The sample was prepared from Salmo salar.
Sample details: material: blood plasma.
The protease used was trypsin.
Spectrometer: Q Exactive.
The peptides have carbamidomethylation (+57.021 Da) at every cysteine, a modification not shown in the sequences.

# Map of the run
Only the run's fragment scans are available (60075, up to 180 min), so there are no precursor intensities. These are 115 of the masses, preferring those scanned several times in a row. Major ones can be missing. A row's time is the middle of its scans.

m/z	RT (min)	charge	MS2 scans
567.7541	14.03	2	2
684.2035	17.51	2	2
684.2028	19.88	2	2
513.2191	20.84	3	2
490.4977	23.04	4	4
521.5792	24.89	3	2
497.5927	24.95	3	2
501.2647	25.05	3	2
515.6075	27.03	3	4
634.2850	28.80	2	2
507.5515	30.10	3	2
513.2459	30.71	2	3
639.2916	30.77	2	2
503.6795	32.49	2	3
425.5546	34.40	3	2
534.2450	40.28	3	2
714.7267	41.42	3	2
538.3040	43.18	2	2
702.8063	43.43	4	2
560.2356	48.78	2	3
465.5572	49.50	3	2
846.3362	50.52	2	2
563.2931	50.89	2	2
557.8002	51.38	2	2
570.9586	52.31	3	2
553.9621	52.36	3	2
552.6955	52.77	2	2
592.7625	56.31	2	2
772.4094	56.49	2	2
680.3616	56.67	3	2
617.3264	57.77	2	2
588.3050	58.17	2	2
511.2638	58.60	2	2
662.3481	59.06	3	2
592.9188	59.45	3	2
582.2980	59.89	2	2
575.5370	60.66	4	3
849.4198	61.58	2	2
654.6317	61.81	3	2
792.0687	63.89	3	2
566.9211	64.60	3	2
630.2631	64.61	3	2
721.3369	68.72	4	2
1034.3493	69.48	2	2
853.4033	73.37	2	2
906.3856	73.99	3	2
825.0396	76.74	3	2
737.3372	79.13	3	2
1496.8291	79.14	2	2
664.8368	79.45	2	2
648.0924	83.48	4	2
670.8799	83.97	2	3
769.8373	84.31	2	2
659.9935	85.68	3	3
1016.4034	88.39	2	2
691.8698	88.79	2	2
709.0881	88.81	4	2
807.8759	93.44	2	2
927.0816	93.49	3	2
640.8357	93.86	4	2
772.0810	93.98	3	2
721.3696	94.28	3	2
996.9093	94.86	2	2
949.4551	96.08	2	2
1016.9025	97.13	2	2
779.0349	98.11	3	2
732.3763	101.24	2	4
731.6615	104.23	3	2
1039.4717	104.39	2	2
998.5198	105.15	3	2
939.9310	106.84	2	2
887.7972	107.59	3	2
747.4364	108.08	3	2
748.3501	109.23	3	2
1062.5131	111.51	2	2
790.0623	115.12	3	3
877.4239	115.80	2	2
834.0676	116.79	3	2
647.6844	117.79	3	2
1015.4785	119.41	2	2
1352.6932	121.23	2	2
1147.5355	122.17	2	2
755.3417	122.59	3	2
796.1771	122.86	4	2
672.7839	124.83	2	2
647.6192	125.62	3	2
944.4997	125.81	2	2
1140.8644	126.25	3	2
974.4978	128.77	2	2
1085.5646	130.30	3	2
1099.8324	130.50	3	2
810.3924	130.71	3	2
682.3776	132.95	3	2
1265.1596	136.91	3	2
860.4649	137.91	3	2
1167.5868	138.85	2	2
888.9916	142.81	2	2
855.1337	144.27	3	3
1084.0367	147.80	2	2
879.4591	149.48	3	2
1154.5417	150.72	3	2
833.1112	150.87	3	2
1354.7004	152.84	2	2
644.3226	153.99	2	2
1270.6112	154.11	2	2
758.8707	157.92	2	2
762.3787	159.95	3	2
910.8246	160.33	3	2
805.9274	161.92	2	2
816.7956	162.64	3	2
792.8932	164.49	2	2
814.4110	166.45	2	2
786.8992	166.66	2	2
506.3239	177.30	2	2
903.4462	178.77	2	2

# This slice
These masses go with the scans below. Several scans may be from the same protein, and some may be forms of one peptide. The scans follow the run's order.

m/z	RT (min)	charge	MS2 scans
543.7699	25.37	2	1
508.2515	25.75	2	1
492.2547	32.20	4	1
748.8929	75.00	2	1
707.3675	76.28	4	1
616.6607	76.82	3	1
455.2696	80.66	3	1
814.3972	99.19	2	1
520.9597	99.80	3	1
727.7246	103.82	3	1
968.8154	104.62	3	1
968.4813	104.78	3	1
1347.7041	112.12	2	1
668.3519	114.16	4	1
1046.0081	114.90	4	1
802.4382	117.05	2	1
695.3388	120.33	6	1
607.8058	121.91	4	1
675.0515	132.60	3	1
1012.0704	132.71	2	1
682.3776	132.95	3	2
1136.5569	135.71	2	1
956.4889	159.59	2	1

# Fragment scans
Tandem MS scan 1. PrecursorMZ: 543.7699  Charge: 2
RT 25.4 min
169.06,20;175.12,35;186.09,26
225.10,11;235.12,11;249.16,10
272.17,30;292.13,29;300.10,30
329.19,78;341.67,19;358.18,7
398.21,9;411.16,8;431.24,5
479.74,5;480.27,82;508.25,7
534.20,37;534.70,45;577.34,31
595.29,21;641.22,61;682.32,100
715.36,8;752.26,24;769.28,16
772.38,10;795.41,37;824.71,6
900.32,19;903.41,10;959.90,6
Candidates:
1. AGYISDHAPR [0.99]
Fragment annotation: 175.12 [y1]; 272.17 [y2]; 292.13 [b3]; 341.67 [y6^2]; 398.21 [y7^2]; 411.16 [int. SDHA]; 479.74 [y8^2]; 480.27 [y4]; 508.25 [y9^2]; 595.29 [y5]; 682.32 [y6]; 795.41 [y7]

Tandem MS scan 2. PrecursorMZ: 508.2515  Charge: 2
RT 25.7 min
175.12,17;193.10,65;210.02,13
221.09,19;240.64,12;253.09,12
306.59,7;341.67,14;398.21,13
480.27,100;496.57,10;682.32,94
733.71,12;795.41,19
Relative to scan 1, the neutral mass is about 71.04 Da lighter. Recurring here: scan 1's y1, y4, y6, y6^2, y7 and y7^2. Shifted by that mass: that scan's b3 to 221.09 (b2 here).
Candidates:
1. GYISDHAPR [0.98]
Fragment annotation: 175.12 [y1]; 193.10 [a2]; 221.09 [b2]; 240.64 [y4^2]; 253.09 [int. DH]; 341.67 [y6^2]; 398.21 [y7^2]; 480.27 [y4]; 682.32 [y6]; 795.41 [y7]

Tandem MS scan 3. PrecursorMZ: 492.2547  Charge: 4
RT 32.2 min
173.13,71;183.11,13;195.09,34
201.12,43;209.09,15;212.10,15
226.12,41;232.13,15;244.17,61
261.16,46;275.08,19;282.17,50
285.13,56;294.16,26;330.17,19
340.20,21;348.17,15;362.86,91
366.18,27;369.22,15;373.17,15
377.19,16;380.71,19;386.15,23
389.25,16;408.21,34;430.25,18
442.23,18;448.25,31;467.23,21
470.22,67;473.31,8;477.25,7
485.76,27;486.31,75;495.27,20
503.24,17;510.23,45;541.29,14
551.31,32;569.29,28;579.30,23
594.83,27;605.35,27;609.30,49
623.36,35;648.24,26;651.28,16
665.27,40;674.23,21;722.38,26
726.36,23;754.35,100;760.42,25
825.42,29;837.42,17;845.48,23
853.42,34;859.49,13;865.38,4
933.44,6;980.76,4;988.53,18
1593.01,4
Candidates:
1. NCKFDISIEVHHPNKK [0.99]
Fragment annotation: 275.08 [b2]; 330.17 [int. SIE]; 340.20 [int. PNK]; 348.17 [int. EVH-H2O]; 366.18 [int. EVH]; 380.71 [y6^2]; 386.15 [b3-NH3]; 389.25 [y3]; 430.25 [y7^2]; 477.25 [int. HPNK]; 485.76 [y8-H2O^2]; 486.31 [y4]; 503.24 [int. EVHH]; 551.31 [y9^2]; 594.83 [y10^2]; 623.36 [y5]; 648.24 [b5-NH3]; 665.27 [b5]; 760.42 [y6]; 859.49 [y7]; 865.38 [b7]; 988.53 [y8]

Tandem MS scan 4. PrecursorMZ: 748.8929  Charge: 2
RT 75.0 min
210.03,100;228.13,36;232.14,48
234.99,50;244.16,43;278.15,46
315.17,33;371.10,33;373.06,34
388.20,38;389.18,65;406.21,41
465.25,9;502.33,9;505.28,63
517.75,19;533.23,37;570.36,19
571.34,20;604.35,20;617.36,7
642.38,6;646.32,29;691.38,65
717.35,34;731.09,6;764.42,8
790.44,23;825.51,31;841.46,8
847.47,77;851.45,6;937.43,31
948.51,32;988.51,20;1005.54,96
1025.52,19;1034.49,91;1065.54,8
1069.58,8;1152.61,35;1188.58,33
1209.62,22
Candidates:
1. VSTGFGTGVSVVQMK [0.99]
Fragment annotation: 228.13 [int. VQ]; 278.15 [y2]; 315.17 [int. GTGV]; 388.20 [y3-H2O]; 389.18 [y3-NH3]; 406.21 [y3]; 505.28 [y4]; 604.35 [y5]; 691.38 [y6]; 790.44 [y7]; 847.47 [y8]; 948.51 [y9]; 988.51 [y10-NH3]; 1005.54 [y10]; 1152.61 [y11]; 1209.62 [y12]

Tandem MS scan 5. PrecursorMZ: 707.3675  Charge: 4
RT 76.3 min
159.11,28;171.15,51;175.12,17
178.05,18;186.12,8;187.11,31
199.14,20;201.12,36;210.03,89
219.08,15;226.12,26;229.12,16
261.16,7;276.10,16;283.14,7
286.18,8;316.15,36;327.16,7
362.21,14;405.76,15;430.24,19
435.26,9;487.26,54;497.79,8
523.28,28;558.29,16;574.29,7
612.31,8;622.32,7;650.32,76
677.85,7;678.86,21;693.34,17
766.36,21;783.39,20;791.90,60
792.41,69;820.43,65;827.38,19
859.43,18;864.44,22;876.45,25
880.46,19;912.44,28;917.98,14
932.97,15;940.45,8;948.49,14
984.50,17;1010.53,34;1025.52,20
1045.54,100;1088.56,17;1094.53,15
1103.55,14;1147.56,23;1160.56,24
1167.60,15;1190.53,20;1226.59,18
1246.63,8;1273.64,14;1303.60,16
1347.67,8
Candidates:
1. VSTGFGTGVSVVQMKTVYYKTTETNK as its M+1 isotope [0.90]
Fragment annotation: 159.11 [a2]; 187.11 [b2]; 261.16 [y2]; 286.18 [int. VSV]; 327.16 [b4-H2O]; 362.21 [y3]; 574.29 [y9^2]; 622.32 [a7]; 650.32 [b7]; 693.34 [y6]; 859.43 [y14-NH3^2]; 880.46 [y24^3]; 984.50 [y8]; 1010.53 [y17^2]; 1088.56 [y19^2]; 1147.56 [y9]; 1167.60 [y21^2]; 1246.63 [y10]; 1347.67 [y11]

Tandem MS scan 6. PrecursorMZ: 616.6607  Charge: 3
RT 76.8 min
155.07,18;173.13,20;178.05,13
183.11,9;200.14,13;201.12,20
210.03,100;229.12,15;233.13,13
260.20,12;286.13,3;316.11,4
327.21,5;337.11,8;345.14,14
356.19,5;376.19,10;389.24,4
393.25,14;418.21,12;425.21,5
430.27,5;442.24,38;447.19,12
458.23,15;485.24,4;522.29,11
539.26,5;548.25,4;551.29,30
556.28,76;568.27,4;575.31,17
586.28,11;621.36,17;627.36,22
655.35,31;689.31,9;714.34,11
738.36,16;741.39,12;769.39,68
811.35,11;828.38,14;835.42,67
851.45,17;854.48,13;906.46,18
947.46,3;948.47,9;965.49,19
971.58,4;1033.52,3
Candidates:
1. RGLDNVNINTEVEFVK as its M+1 isotope [0.99]
Fragment annotation: 327.21 [b3]; 345.14 [int. NTE]; 376.19 [int. VEF]; 393.25 [y3]; 425.21 [b4-NH3]; 442.24 [b4]; 458.23 [int. INTE]; 522.29 [y4]; 539.26 [b5-NH3]; 556.28 [b5]; 621.36 [y5]; 655.35 [b6]; 769.39 [b7]; 851.45 [y7]; 948.47 [y8-NH3]; 965.49 [y8]

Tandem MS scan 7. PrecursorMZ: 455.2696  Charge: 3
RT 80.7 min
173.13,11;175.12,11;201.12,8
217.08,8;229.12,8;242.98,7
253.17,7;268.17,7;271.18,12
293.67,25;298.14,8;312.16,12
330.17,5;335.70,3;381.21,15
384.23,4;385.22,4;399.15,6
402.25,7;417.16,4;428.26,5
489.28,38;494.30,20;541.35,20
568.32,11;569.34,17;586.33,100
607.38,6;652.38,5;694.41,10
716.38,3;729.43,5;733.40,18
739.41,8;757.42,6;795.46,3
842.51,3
Candidates:
1. IREGITSILSFK [0.90]
Fragment annotation: 253.17 [b2-NH3]; 335.70 [b6^2]; 381.21 [y3]; 494.30 [y4]; 541.35 [a5]; 569.34 [b5]; 607.38 [y5]; 652.38 [b6-H2O]; 694.41 [y6]; 729.43 [a7]; 739.41 [b7-H2O]; 757.42 [b7]; 795.46 [y7]

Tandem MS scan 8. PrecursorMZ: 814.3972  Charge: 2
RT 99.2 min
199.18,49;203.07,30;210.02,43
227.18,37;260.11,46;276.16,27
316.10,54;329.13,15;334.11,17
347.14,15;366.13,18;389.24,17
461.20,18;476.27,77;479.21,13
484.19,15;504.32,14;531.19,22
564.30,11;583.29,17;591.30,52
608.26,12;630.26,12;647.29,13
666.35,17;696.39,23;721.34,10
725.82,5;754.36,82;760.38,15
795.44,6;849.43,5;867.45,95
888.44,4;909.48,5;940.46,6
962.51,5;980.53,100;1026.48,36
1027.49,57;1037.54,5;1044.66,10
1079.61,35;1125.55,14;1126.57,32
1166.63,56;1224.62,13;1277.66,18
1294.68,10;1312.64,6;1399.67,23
Candidates:
1. DSMQSVILYDSLEK [0.99]
Fragment annotation: 199.18 [int. IL-CO]; 203.07 [b2]; 227.18 [int. IL]; 260.11 [int. MQ]; 276.16 [y2]; 316.10 [b3-H2O]; 329.13 [int. SMQ-H2O]; 334.11 [b3]; 347.14 [int. SMQ]; 366.13 [int. YDS]; 389.24 [y3]; 476.27 [y4]; 479.21 [int. LYDS]; 531.19 [b5-H2O]; 591.30 [y5]; 630.26 [b6-H2O]; 754.36 [y6]; 867.45 [y7]; 962.51 [y8-H2O]; 980.53 [y8]; 1079.61 [y9]; 1166.63 [y10]; 1277.66 [y11-NH3]; 1294.68 [y11]

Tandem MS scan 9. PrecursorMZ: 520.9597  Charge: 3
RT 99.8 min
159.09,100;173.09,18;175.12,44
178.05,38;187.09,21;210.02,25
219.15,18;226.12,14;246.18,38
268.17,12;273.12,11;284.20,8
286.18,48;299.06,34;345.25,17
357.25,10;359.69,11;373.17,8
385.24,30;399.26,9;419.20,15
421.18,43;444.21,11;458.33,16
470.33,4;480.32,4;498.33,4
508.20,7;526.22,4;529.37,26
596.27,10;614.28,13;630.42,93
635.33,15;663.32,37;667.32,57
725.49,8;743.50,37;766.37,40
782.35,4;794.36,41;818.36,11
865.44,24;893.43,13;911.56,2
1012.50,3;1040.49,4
Candidates:
1. DKEASTWLTALVVK [0.99]
Fragment annotation: 159.09 [imm. W]; 187.09 [b3^2]; 226.12 [b2-H2O]; 246.18 [y2]; 268.17 [int. LTA-H2O]; 284.20 [int. ALV]; 286.18 [int. LTA]; 345.25 [y3]; 373.17 [b3]; 385.24 [int. TALV]; 399.26 [int. LTAL]; 444.21 [b4]; 458.33 [y4]; 529.37 [y5]; 614.28 [b6-H2O]; 630.42 [y6]; 725.49 [y7-H2O]; 743.50 [y7]; 818.36 [b7]

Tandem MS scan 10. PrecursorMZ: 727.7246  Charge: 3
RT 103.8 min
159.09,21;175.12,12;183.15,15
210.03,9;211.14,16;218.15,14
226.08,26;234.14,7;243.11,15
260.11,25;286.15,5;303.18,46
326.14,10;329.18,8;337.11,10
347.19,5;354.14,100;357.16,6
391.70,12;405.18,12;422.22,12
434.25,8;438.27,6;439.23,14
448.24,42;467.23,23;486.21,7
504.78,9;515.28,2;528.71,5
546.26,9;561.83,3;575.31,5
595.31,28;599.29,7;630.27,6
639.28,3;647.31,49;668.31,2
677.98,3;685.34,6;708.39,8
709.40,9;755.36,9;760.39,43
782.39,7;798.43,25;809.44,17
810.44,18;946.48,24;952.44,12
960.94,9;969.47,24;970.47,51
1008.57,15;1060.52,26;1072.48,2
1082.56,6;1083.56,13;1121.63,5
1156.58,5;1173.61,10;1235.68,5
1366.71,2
Candidates:
1. AKHNYALPIINWLTQDQR [0.99]
Fragment annotation: 159.09 [imm. W]; 175.12 [y1]; 183.15 [int. LP-CO]; 211.14 [int. LP]; 286.15 [y2-NH3]; 303.18 [y2]; 438.27 [int. PIIN]; 439.23 [b8-H2O^2]; 448.24 [b8^2]; 486.21 [int. HNYA]; 504.78 [b9^2]; 546.26 [y4]; 630.27 [y5-NH3]; 647.31 [y5]; 668.31 [b6-NH3]; 685.34 [b6]; 760.39 [y6]; 798.43 [b7]; 809.44 [b14-H2O^2]; 946.48 [y7]; 1008.57 [b9]; 1060.52 [y8]; 1121.63 [b10]; 1156.58 [y9-NH3]; 1173.61 [y9]; 1235.68 [b11]; 1366.71 [y11-NH3]

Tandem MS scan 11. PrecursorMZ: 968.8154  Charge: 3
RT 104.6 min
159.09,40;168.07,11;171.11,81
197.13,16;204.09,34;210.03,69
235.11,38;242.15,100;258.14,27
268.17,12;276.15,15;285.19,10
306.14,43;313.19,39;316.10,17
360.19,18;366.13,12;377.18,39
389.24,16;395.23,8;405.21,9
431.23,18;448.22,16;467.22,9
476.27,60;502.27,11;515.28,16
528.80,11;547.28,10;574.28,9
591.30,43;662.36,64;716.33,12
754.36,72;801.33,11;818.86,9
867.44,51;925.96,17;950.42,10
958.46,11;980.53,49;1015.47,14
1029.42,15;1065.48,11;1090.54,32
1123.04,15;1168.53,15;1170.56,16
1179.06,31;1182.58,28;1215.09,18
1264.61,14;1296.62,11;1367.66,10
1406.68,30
Against scan 8, this peptide measures about 1276.64 Da heavier. The peaks in common include that scan's y2, y3, y4, y5, y6, y7 and y8.
Candidates:
1. AVAAYALTLDDRDSM(+15.99)Q(+0.98)SVILYDSLEK [0.65]
2. AVAAYALTLDDRDSM(+15.99)QSVILYDSLEK as its M+1 isotope [0.20]
Fragment annotation for the leading candidate: 171.11 [b2]; 235.11 [int. AY]; 242.15 [b3]; 258.14 [y2-H2O]; 276.15 [y2]; 285.19 [a4]; 306.14 [int. AAY]; 313.19 [b4]; 366.13 [int. YDS]; 377.18 [int. AAYA]; 389.24 [y3]; 405.21 [int. VAAY]; 476.27 [y4]; 547.28 [b6]; 574.28 [y5-NH3]; 591.30 [y5]; 754.36 [y6]; 867.44 [y7]; 958.46 [y16^2]; 980.53 [y8]; 1123.04 [y19^2]; 1170.56 [y20-H2O^2]; 1215.09 [b22^2]; 1296.62 [y22^2]; 1367.66 [y24^2]

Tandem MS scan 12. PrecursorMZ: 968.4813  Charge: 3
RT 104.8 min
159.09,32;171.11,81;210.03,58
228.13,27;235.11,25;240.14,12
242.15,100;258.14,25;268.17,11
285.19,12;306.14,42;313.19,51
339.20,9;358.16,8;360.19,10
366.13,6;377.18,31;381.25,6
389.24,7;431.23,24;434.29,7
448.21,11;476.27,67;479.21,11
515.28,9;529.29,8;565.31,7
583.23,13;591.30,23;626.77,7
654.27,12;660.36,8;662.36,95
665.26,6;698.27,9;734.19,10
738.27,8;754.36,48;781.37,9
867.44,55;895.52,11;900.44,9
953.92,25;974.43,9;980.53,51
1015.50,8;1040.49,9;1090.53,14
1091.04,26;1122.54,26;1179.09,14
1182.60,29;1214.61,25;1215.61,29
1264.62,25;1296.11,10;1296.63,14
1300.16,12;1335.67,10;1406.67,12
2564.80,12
Compared with scan 8, the neutral mass is about 1275.64 Da heavier. The peaks in common include scan 8's y3, y4, y5, y6, y7 and y8.
Candidates:
1. AVAAYALTLDDRDSM(+15.99)QSVILYDSLEK [0.90]
Fragment annotation: 171.11 [b2]; 235.11 [int. AY]; 242.15 [b3]; 258.14 [y2-H2O]; 285.19 [a4]; 306.14 [int. AAY]; 313.19 [b4]; 377.18 [int. AAYA]; 389.24 [y3]; 476.27 [y4]; 479.21 [int. LYDS]; 591.30 [y5]; 660.36 [b7]; 754.36 [y6]; 867.44 [y7]; 900.44 [y15^2]; 980.53 [y8]; 1122.54 [y19^2]; 1179.09 [y20^2]; 1214.61 [b22^2]; 1296.11 [y22^2]

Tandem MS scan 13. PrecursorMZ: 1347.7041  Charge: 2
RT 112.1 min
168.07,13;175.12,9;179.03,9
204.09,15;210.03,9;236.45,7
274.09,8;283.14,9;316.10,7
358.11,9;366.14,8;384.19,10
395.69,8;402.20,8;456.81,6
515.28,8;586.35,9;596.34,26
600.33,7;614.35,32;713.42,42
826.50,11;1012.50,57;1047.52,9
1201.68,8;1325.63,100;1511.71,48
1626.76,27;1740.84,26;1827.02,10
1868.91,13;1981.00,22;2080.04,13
Candidates:
1. ITGDKVVLQLDSVPTDQFVCVGFR as its M+1 isotope [0.90]
Fragment annotation: 175.12 [y1]; 402.20 [int. TGDK]; 515.28 [b5]; 586.35 [a6]; 596.34 [b6-H2O]; 614.35 [b6]; 713.42 [b7]; 826.50 [b8]; 1012.50 [y8]; 1325.63 [y11]; 1511.71 [y13]; 1626.76 [y14]; 1981.00 [y17]; 2080.04 [y18]

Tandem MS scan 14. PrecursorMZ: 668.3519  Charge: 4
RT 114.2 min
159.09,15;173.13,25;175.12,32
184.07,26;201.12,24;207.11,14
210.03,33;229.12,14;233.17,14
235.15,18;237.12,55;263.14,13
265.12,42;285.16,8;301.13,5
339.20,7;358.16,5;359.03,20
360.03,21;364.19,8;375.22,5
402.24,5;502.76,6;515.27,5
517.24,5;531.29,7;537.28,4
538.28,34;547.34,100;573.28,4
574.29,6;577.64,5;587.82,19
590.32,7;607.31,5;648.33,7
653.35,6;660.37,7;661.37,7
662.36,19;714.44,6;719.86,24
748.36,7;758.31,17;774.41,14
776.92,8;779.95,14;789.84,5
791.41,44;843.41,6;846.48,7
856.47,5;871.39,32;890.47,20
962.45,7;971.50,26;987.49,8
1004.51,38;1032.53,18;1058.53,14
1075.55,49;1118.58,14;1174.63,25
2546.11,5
Candidates:
1. IKSIVEEGDFITYVANVEDPFKR as its M+1 isotope [0.99]
Fragment annotation: 173.13 [int. SI-CO]; 175.12 [y1]; 201.12 [int. SI]; 229.12 [int. VE]; 235.15 [int. YV-CO]; 237.12 [int. TY-CO]; 263.14 [int. YV]; 265.12 [int. TY]; 285.16 [int. VAN]; 364.19 [int. TYV]; 502.76 [y8^2]; 538.28 [y9^2]; 547.34 [y4]; 587.82 [y10^2]; 662.36 [y5]; 719.86 [y12^2]; 791.41 [y6]; 856.47 [b8]; 890.47 [y7]; 971.50 [b9]; 987.49 [y8-NH3]; 1004.51 [y8]; 1058.53 [y9-NH3]; 1075.55 [y9]; 1118.58 [b10]; 1174.63 [y10]

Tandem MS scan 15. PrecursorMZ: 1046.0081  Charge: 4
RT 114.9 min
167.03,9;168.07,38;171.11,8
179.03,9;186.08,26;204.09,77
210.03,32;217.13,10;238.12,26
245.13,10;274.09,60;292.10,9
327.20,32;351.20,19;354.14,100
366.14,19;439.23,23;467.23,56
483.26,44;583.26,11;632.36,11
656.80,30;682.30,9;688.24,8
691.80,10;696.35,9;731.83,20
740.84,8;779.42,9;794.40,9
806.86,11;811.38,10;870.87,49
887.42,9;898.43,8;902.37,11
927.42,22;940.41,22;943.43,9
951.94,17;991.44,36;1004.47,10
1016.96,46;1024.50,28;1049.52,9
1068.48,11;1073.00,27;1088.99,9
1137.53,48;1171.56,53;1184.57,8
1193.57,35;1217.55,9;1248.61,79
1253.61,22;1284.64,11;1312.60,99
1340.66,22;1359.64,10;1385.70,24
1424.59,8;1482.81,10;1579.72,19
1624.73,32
Candidates:
1. YKPPPNEAFTDSSHTVMEIQLPTGVQPFQEDLNM(+15.99)FR as its M+1 isotope [0.80]
Fragment annotation: 583.26 [y4]; 656.80 [y10^2]; 696.35 [y5]; 811.38 [y6]; 940.41 [y7]; 943.43 [b17-NH3^2]; 951.94 [b17^2]; 1004.47 [y8-CH4SO]; 1068.48 [y8]; 1073.00 [b19^2]; 1184.57 [b21-H2O^2]; 1193.57 [b21^2]; 1312.60 [y10]; 1579.72 [y13-NH3]

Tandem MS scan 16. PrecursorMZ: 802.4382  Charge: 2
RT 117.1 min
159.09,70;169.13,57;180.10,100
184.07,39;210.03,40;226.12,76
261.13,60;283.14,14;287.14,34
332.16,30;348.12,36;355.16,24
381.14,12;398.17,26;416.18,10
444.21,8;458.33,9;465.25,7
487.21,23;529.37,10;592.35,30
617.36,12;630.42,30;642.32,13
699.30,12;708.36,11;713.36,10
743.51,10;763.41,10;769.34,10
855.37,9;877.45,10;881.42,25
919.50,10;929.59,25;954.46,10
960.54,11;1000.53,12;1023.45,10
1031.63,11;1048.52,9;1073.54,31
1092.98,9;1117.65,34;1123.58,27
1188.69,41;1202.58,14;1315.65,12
Compared with scan 9, this peptide measures about 43.00 Da heavier. Recurring here: scan 9's y4, y5, y6 and y7. Shifted by that mass: scan 9's b3 to 416.18, b4 to 487.21.
Candidates:
1. (+43.01)-DKEASTWLTALVVK [0.50]
2. DK(+43.01)EASTWLTALVVK [0.30]
Fragment annotation for the leading candidate: 159.09 [imm. W]; 287.14 [b2]; 398.17 [b3-H2O]; 416.18 [b3]; 458.33 [y4]; 487.21 [b4]; 529.37 [y5]; 630.42 [y6]; 743.51 [y7]; 929.59 [y8]; 1117.65 [y10]; 1188.69 [y11]

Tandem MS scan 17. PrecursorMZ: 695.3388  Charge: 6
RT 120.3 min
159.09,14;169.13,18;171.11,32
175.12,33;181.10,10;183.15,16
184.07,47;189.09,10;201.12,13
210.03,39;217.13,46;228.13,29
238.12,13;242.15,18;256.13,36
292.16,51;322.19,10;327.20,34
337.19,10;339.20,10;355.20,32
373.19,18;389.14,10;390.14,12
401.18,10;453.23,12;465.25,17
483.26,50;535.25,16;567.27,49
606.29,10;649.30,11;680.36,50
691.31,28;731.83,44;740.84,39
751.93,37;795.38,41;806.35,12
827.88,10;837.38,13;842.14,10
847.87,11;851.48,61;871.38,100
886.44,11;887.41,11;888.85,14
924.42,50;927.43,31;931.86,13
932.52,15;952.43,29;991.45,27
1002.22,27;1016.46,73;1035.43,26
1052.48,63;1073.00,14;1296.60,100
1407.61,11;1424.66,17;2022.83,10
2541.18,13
Candidates:
1. YKPPPNEAFTDSSHTVMEIQLPTGVQPFQEDLNMFR as its M+3 isotope [0.85]
Fragment annotation: 175.12 [y1]; 238.12 [int. PTG-H2O]; 256.13 [int. PTG]; 292.16 [b2]; 322.19 [y2]; 339.20 [int. QLP]; 355.20 [int. PTGV]; 373.19 [int. QPF]; 453.23 [y3]; 483.26 [int. PTGVQ]; 535.25 [int. PPPNE]; 567.27 [y4]; 606.29 [int. PPPNEA]; 680.36 [y5]; 795.38 [y6]; 827.88 [b15-H2O^2]; 924.42 [y7]; 1016.46 [b18^2]; 1052.48 [y8]; 1073.00 [b19^2]; 1296.60 [y10]; 1424.66 [y11]

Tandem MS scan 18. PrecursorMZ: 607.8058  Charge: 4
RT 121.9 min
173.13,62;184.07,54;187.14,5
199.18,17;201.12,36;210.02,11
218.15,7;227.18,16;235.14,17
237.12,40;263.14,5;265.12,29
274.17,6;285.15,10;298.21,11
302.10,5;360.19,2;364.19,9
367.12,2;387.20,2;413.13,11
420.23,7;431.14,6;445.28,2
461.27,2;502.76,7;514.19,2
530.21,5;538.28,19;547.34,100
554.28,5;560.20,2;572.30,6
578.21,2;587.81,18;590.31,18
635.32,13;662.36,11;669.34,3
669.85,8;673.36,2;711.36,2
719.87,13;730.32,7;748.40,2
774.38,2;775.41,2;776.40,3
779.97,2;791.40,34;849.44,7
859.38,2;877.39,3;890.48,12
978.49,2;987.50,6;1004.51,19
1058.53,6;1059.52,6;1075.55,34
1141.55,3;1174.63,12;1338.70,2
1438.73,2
Candidates:
1. SIVEEGDFITYVANVEDPFKR [0.99]
Fragment annotation: 173.13 [a2]; 201.12 [b2]; 235.14 [int. YV-CO]; 237.12 [int. TY-CO]; 263.14 [int. YV]; 265.12 [int. TY]; 274.17 [y4^2]; 285.15 [int. VAN]; 302.10 [int. EGD]; 364.19 [int. TYV]; 387.20 [y6-H2O^2]; 431.14 [int. EEGD]; 502.76 [y8^2]; 538.28 [y9^2]; 547.34 [y4]; 587.81 [y10^2]; 662.36 [y5]; 669.34 [y11^2]; 711.36 [y12-NH3^2]; 719.87 [y12^2]; 730.32 [b7]; 774.38 [y6-NH3]; 776.40 [y13^2]; 791.40 [y6]; 859.38 [b8-H2O]; 877.39 [b8]; 890.48 [y7]; 987.50 [y8-NH3]; 1004.51 [y8]; 1058.53 [y9-NH3]; 1059.52 [y9-NH3 13C]; 1075.55 [y9]; 1174.63 [y10]; 1438.73 [y12]

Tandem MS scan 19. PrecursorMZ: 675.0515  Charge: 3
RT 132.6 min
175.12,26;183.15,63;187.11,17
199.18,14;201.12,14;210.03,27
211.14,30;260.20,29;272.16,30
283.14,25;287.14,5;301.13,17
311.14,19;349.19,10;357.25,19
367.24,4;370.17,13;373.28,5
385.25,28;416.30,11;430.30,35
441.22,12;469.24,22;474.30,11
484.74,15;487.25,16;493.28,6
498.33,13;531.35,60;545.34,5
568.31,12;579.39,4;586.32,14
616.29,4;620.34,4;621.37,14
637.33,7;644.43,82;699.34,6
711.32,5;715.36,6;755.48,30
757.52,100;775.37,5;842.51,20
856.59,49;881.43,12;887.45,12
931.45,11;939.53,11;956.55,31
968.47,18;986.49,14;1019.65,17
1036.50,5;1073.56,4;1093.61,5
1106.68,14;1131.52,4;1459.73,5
Candidates:
1. VSAQTVETTSYVLLTGLIK [0.99]
Fragment annotation: 187.11 [b2]; 201.12 [int. TV]; 260.20 [y2]; 272.16 [int. LTG]; 287.14 [int. SAQ]; 373.28 [y3]; 385.25 [int. LLTG]; 430.30 [y4]; 469.24 [b5-H2O]; 487.25 [b5]; 531.35 [y5]; 568.31 [b6-H2O]; 586.32 [b6]; 644.43 [y6]; 715.36 [b7]; 757.52 [y7]; 856.59 [y8]; 986.49 [b10-H2O]; 1019.65 [y9]; 1106.68 [y10]

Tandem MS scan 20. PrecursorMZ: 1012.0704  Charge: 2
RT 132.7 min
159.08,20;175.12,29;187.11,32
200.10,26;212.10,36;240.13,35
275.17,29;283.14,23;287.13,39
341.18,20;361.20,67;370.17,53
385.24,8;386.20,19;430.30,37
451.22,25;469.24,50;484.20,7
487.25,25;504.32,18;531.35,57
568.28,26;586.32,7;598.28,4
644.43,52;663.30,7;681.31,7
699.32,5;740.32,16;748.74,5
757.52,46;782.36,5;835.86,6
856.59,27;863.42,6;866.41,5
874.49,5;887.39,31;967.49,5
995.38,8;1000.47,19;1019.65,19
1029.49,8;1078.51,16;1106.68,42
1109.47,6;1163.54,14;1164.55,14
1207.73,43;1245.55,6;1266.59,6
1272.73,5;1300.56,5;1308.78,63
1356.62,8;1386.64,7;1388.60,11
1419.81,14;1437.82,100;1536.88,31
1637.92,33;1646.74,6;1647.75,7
Same neutral mass as scan 19, at another charge and at about the same time. Recurring here: that scan's b6, y4, y5, y6, y7, y8, y9 and y10.
Candidates:
1. VSAQTVETTSYVLLTGLIK [0.99]
Fragment annotation: 159.08 [int. SA]; 187.11 [b2]; 200.10 [int. AQ]; 240.13 [b3-H2O]; 287.13 [int. SAQ]; 385.24 [int. LLTG]; 386.20 [b4]; 430.30 [y4]; 469.24 [b5-H2O]; 487.25 [b5]; 531.35 [y5]; 586.32 [b6]; 644.43 [y6]; 757.52 [y7]; 856.59 [y8]; 874.49 [y16-H2O^2]; 1019.65 [y9]; 1106.68 [y10]; 1207.73 [y11]; 1308.78 [y12]; 1419.81 [y13-H2O]; 1437.82 [y13]; 1536.88 [y14]; 1637.92 [y15]

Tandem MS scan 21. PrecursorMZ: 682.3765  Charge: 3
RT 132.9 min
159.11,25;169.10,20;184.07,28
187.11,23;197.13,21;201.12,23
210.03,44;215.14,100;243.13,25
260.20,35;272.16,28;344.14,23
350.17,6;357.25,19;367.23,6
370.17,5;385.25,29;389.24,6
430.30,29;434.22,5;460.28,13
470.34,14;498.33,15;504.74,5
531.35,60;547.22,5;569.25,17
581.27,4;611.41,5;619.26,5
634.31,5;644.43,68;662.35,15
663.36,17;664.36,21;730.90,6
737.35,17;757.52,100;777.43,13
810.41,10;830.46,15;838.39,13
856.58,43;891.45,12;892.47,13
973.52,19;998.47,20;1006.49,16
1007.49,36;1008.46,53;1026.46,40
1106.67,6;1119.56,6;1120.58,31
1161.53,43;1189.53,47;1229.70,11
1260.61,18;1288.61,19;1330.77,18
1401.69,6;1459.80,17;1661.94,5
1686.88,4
Relative to scan 19, the neutral mass is about 21.97 Da heavier. The peaks in common include scan 19's b2, y2, y4, y5, y6, y7, y8 and y10. Moved by the same mass: scan 19's b7 to 737.35.
Candidates:
1. VSAQTVETTSYVLLTGLIK with a sodium ion in place of a proton (+21.982 Da); the site is not settled [0.90]
Fragment annotation: 159.11 [a2]; 169.10 [b2-H2O]; 187.11 [b2]; 197.13 [int. LT-H2O]; 201.12 [int. TV]; 215.14 [int. LT]; 260.20 [y2]; 272.16 [int. LTG]; 350.17 [int. SYV]; 385.25 [int. LLTG]; 430.30 [y4]; 531.35 [y5]; 644.43 [y6]; 737.35 [b7]; 757.52 [y7]; 830.46 [y15^2]; 838.39 [b8]; 856.58 [y8]; 973.52 [y18^2]; 998.47 [a10]; 1008.46 [b10-H2O]; 1026.46 [b10]; 1106.67 [y10]; 1161.53 [a11]; 1189.53 [b11]; 1260.61 [a12]; 1288.61 [b12]; 1401.69 [b13]; 1459.80 [y13]

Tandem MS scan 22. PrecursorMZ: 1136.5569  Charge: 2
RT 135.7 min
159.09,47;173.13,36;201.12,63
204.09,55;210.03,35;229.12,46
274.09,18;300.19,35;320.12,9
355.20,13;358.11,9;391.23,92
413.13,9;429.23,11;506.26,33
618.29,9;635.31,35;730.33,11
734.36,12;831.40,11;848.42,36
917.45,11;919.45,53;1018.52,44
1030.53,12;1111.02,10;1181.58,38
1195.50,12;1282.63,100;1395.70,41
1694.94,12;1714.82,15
Relative to scan 18, this peptide measures about 156.09 Da lighter. The peaks in common include scan 18's b2 and b7. Moved by the same mass: scan 18's y4 to 391.23 (y3 here), y5 to 506.26 (y4 here), y6 to 635.31 (y5 here), y8 to 848.42 (y7 here), y9 to 919.45 (y8 here).
Candidates:
1. SIVEEGDFITYVANVEDPFK [0.99]
Fragment annotation: 173.13 [a2]; 201.12 [b2]; 229.12 [int. VE]; 300.19 [b3]; 320.12 [int. GDF]; 391.23 [y3]; 429.23 [b4]; 506.26 [y4]; 635.31 [y5]; 730.33 [b7]; 848.42 [y7]; 919.45 [y8]; 1018.52 [y9]; 1181.58 [y10]; 1282.63 [y11]; 1714.82 [y15]

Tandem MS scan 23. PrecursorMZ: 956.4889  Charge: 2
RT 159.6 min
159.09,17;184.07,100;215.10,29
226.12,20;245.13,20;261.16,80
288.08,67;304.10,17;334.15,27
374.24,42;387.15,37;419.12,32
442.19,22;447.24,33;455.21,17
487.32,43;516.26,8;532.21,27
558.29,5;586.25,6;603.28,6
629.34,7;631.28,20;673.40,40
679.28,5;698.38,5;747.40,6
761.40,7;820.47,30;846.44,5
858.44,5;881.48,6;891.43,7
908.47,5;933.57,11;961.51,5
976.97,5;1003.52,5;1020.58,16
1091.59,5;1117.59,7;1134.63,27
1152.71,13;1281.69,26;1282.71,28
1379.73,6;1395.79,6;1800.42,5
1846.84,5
Candidates:
1. VDGDMLFNSIFWLINK [0.99]
Fragment annotation: 159.09 [imm. W]; 215.10 [b2]; 245.13 [int. ML]; 261.16 [y2]; 288.08 [int. DGD]; 304.10 [int. GDM]; 334.15 [int. FW]; 374.24 [y3]; 387.15 [b4]; 419.12 [int. DGDM]; 447.24 [int. IFW]; 487.32 [y4]; 603.28 [a6]; 631.28 [b6]; 673.40 [y5]; 820.47 [y6]; 933.57 [y7]; 1020.58 [y8]; 1117.59 [y9-NH3]; 1134.63 [y9]; 1281.69 [y10]; 1282.71 [y10 13C]

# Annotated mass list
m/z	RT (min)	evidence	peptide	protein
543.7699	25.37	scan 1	AGYISDHAPR	Complement C5 isoform X1 (A0A1S3PRG9)
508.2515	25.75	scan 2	GYISDHAPR	Complement C5 isoform X1 (A0A1S3PRG9)
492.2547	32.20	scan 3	NCKFDISIEVHHPNKK	Complement C5 isoform X1 (A0A1S3PRG9)
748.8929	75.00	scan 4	VSTGFGTGVSVVQMK	Complement C5 isoform X1 (A0A1S3PRG9)
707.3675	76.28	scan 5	VSTGFGTGVSVVQMKTVYYKTTETNK as its M+1 isotope	Complement C5 isoform X1 (A0A1S3PRG9)
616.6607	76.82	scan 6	RGLDNVNINTEVEFVK as its M+1 isotope	Complement C5 isoform X1 (A0A1S3PRG9)
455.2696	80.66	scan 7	IREGITSILSFK	Complement C5 isoform X1 (A0A1S3PRG9)
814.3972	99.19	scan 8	DSMQSVILYDSLEK	Complement C5 isoform X1 (A0A1S3PRG9)
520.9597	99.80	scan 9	DKEASTWLTALVVK	Complement C5 isoform X1 (A0A1S3PRG9)
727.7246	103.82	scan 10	AKHNYALPIINWLTQDQR	Complement C5 isoform X1 (A0A1S3PRG9)
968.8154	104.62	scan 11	AVAAYALTLDDRDSM(+15.99)Q(+0.98)SVILYDSLEK (uncertain)	Complement C5 isoform X1 (A0A1S3PRG9)
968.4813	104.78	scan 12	AVAAYALTLDDRDSM(+15.99)QSVILYDSLEK	Complement C5 isoform X1 (A0A1S3PRG9)
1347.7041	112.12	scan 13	ITGDKVVLQLDSVPTDQFVCVGFR as its M+1 isotope	Complement C5 isoform X1 (A0A1S3PRG9)
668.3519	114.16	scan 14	IKSIVEEGDFITYVANVEDPFKR as its M+1 isotope	Complement C5 isoform X1 (A0A1S3PRG9)
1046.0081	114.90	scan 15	YKPPPNEAFTDSSHTVMEIQLPTGVQPFQEDLNM(+15.99)FR as its M+1 isotope (uncertain)	Complement C5 isoform X1 (A0A1S3PRG9), if the peptide is right
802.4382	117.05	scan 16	(+43.01)-DKEASTWLTALVVK (site uncertain)	Complement C5 isoform X1 (A0A1S3PRG9)
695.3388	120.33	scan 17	YKPPPNEAFTDSSHTVMEIQLPTGVQPFQEDLNMFR as its M+3 isotope	Complement C5 isoform X1 (A0A1S3PRG9)
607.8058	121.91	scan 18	SIVEEGDFITYVANVEDPFKR	Complement C5 isoform X1 (A0A1S3PRG9)
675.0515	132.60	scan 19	VSAQTVETTSYVLLTGLIK	Complement C5 isoform X1 (A0A1S3PRG9)
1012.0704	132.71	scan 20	VSAQTVETTSYVLLTGLIK	Complement C5 isoform X1 (A0A1S3PRG9)
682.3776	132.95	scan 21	VSAQTVETTSYVLLTGLIK with a sodium ion in place of a proton (+21.982 Da) (unlocalised)	Complement C5 isoform X1 (A0A1S3PRG9)
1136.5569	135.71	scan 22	SIVEEGDFITYVANVEDPFK	Complement C5 isoform X1 (A0A1S3PRG9)
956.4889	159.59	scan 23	VDGDMLFNSIFWLINK	Complement C5 isoform X1 (A0A1S3PRG9)

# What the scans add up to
- Scans 1, 2, 3, 4, 5, 6, 7, 8, 9, 10, 11, 12, 13, 14, 16, 17, 18, 19, 20, 21, 22 and 23: 18 peptides of Complement C5 isoform X1 (c5, A0A1S3PRG9). These scans cover residues 1064-1075, 1087-1100, 1111-1126, 1187-1196, 1204-1229, 1258-1294, 1364-1405, 1422-1457, 1469-1492 and 1580-1617 of its 1692 residues. Scan 15 may belong here too.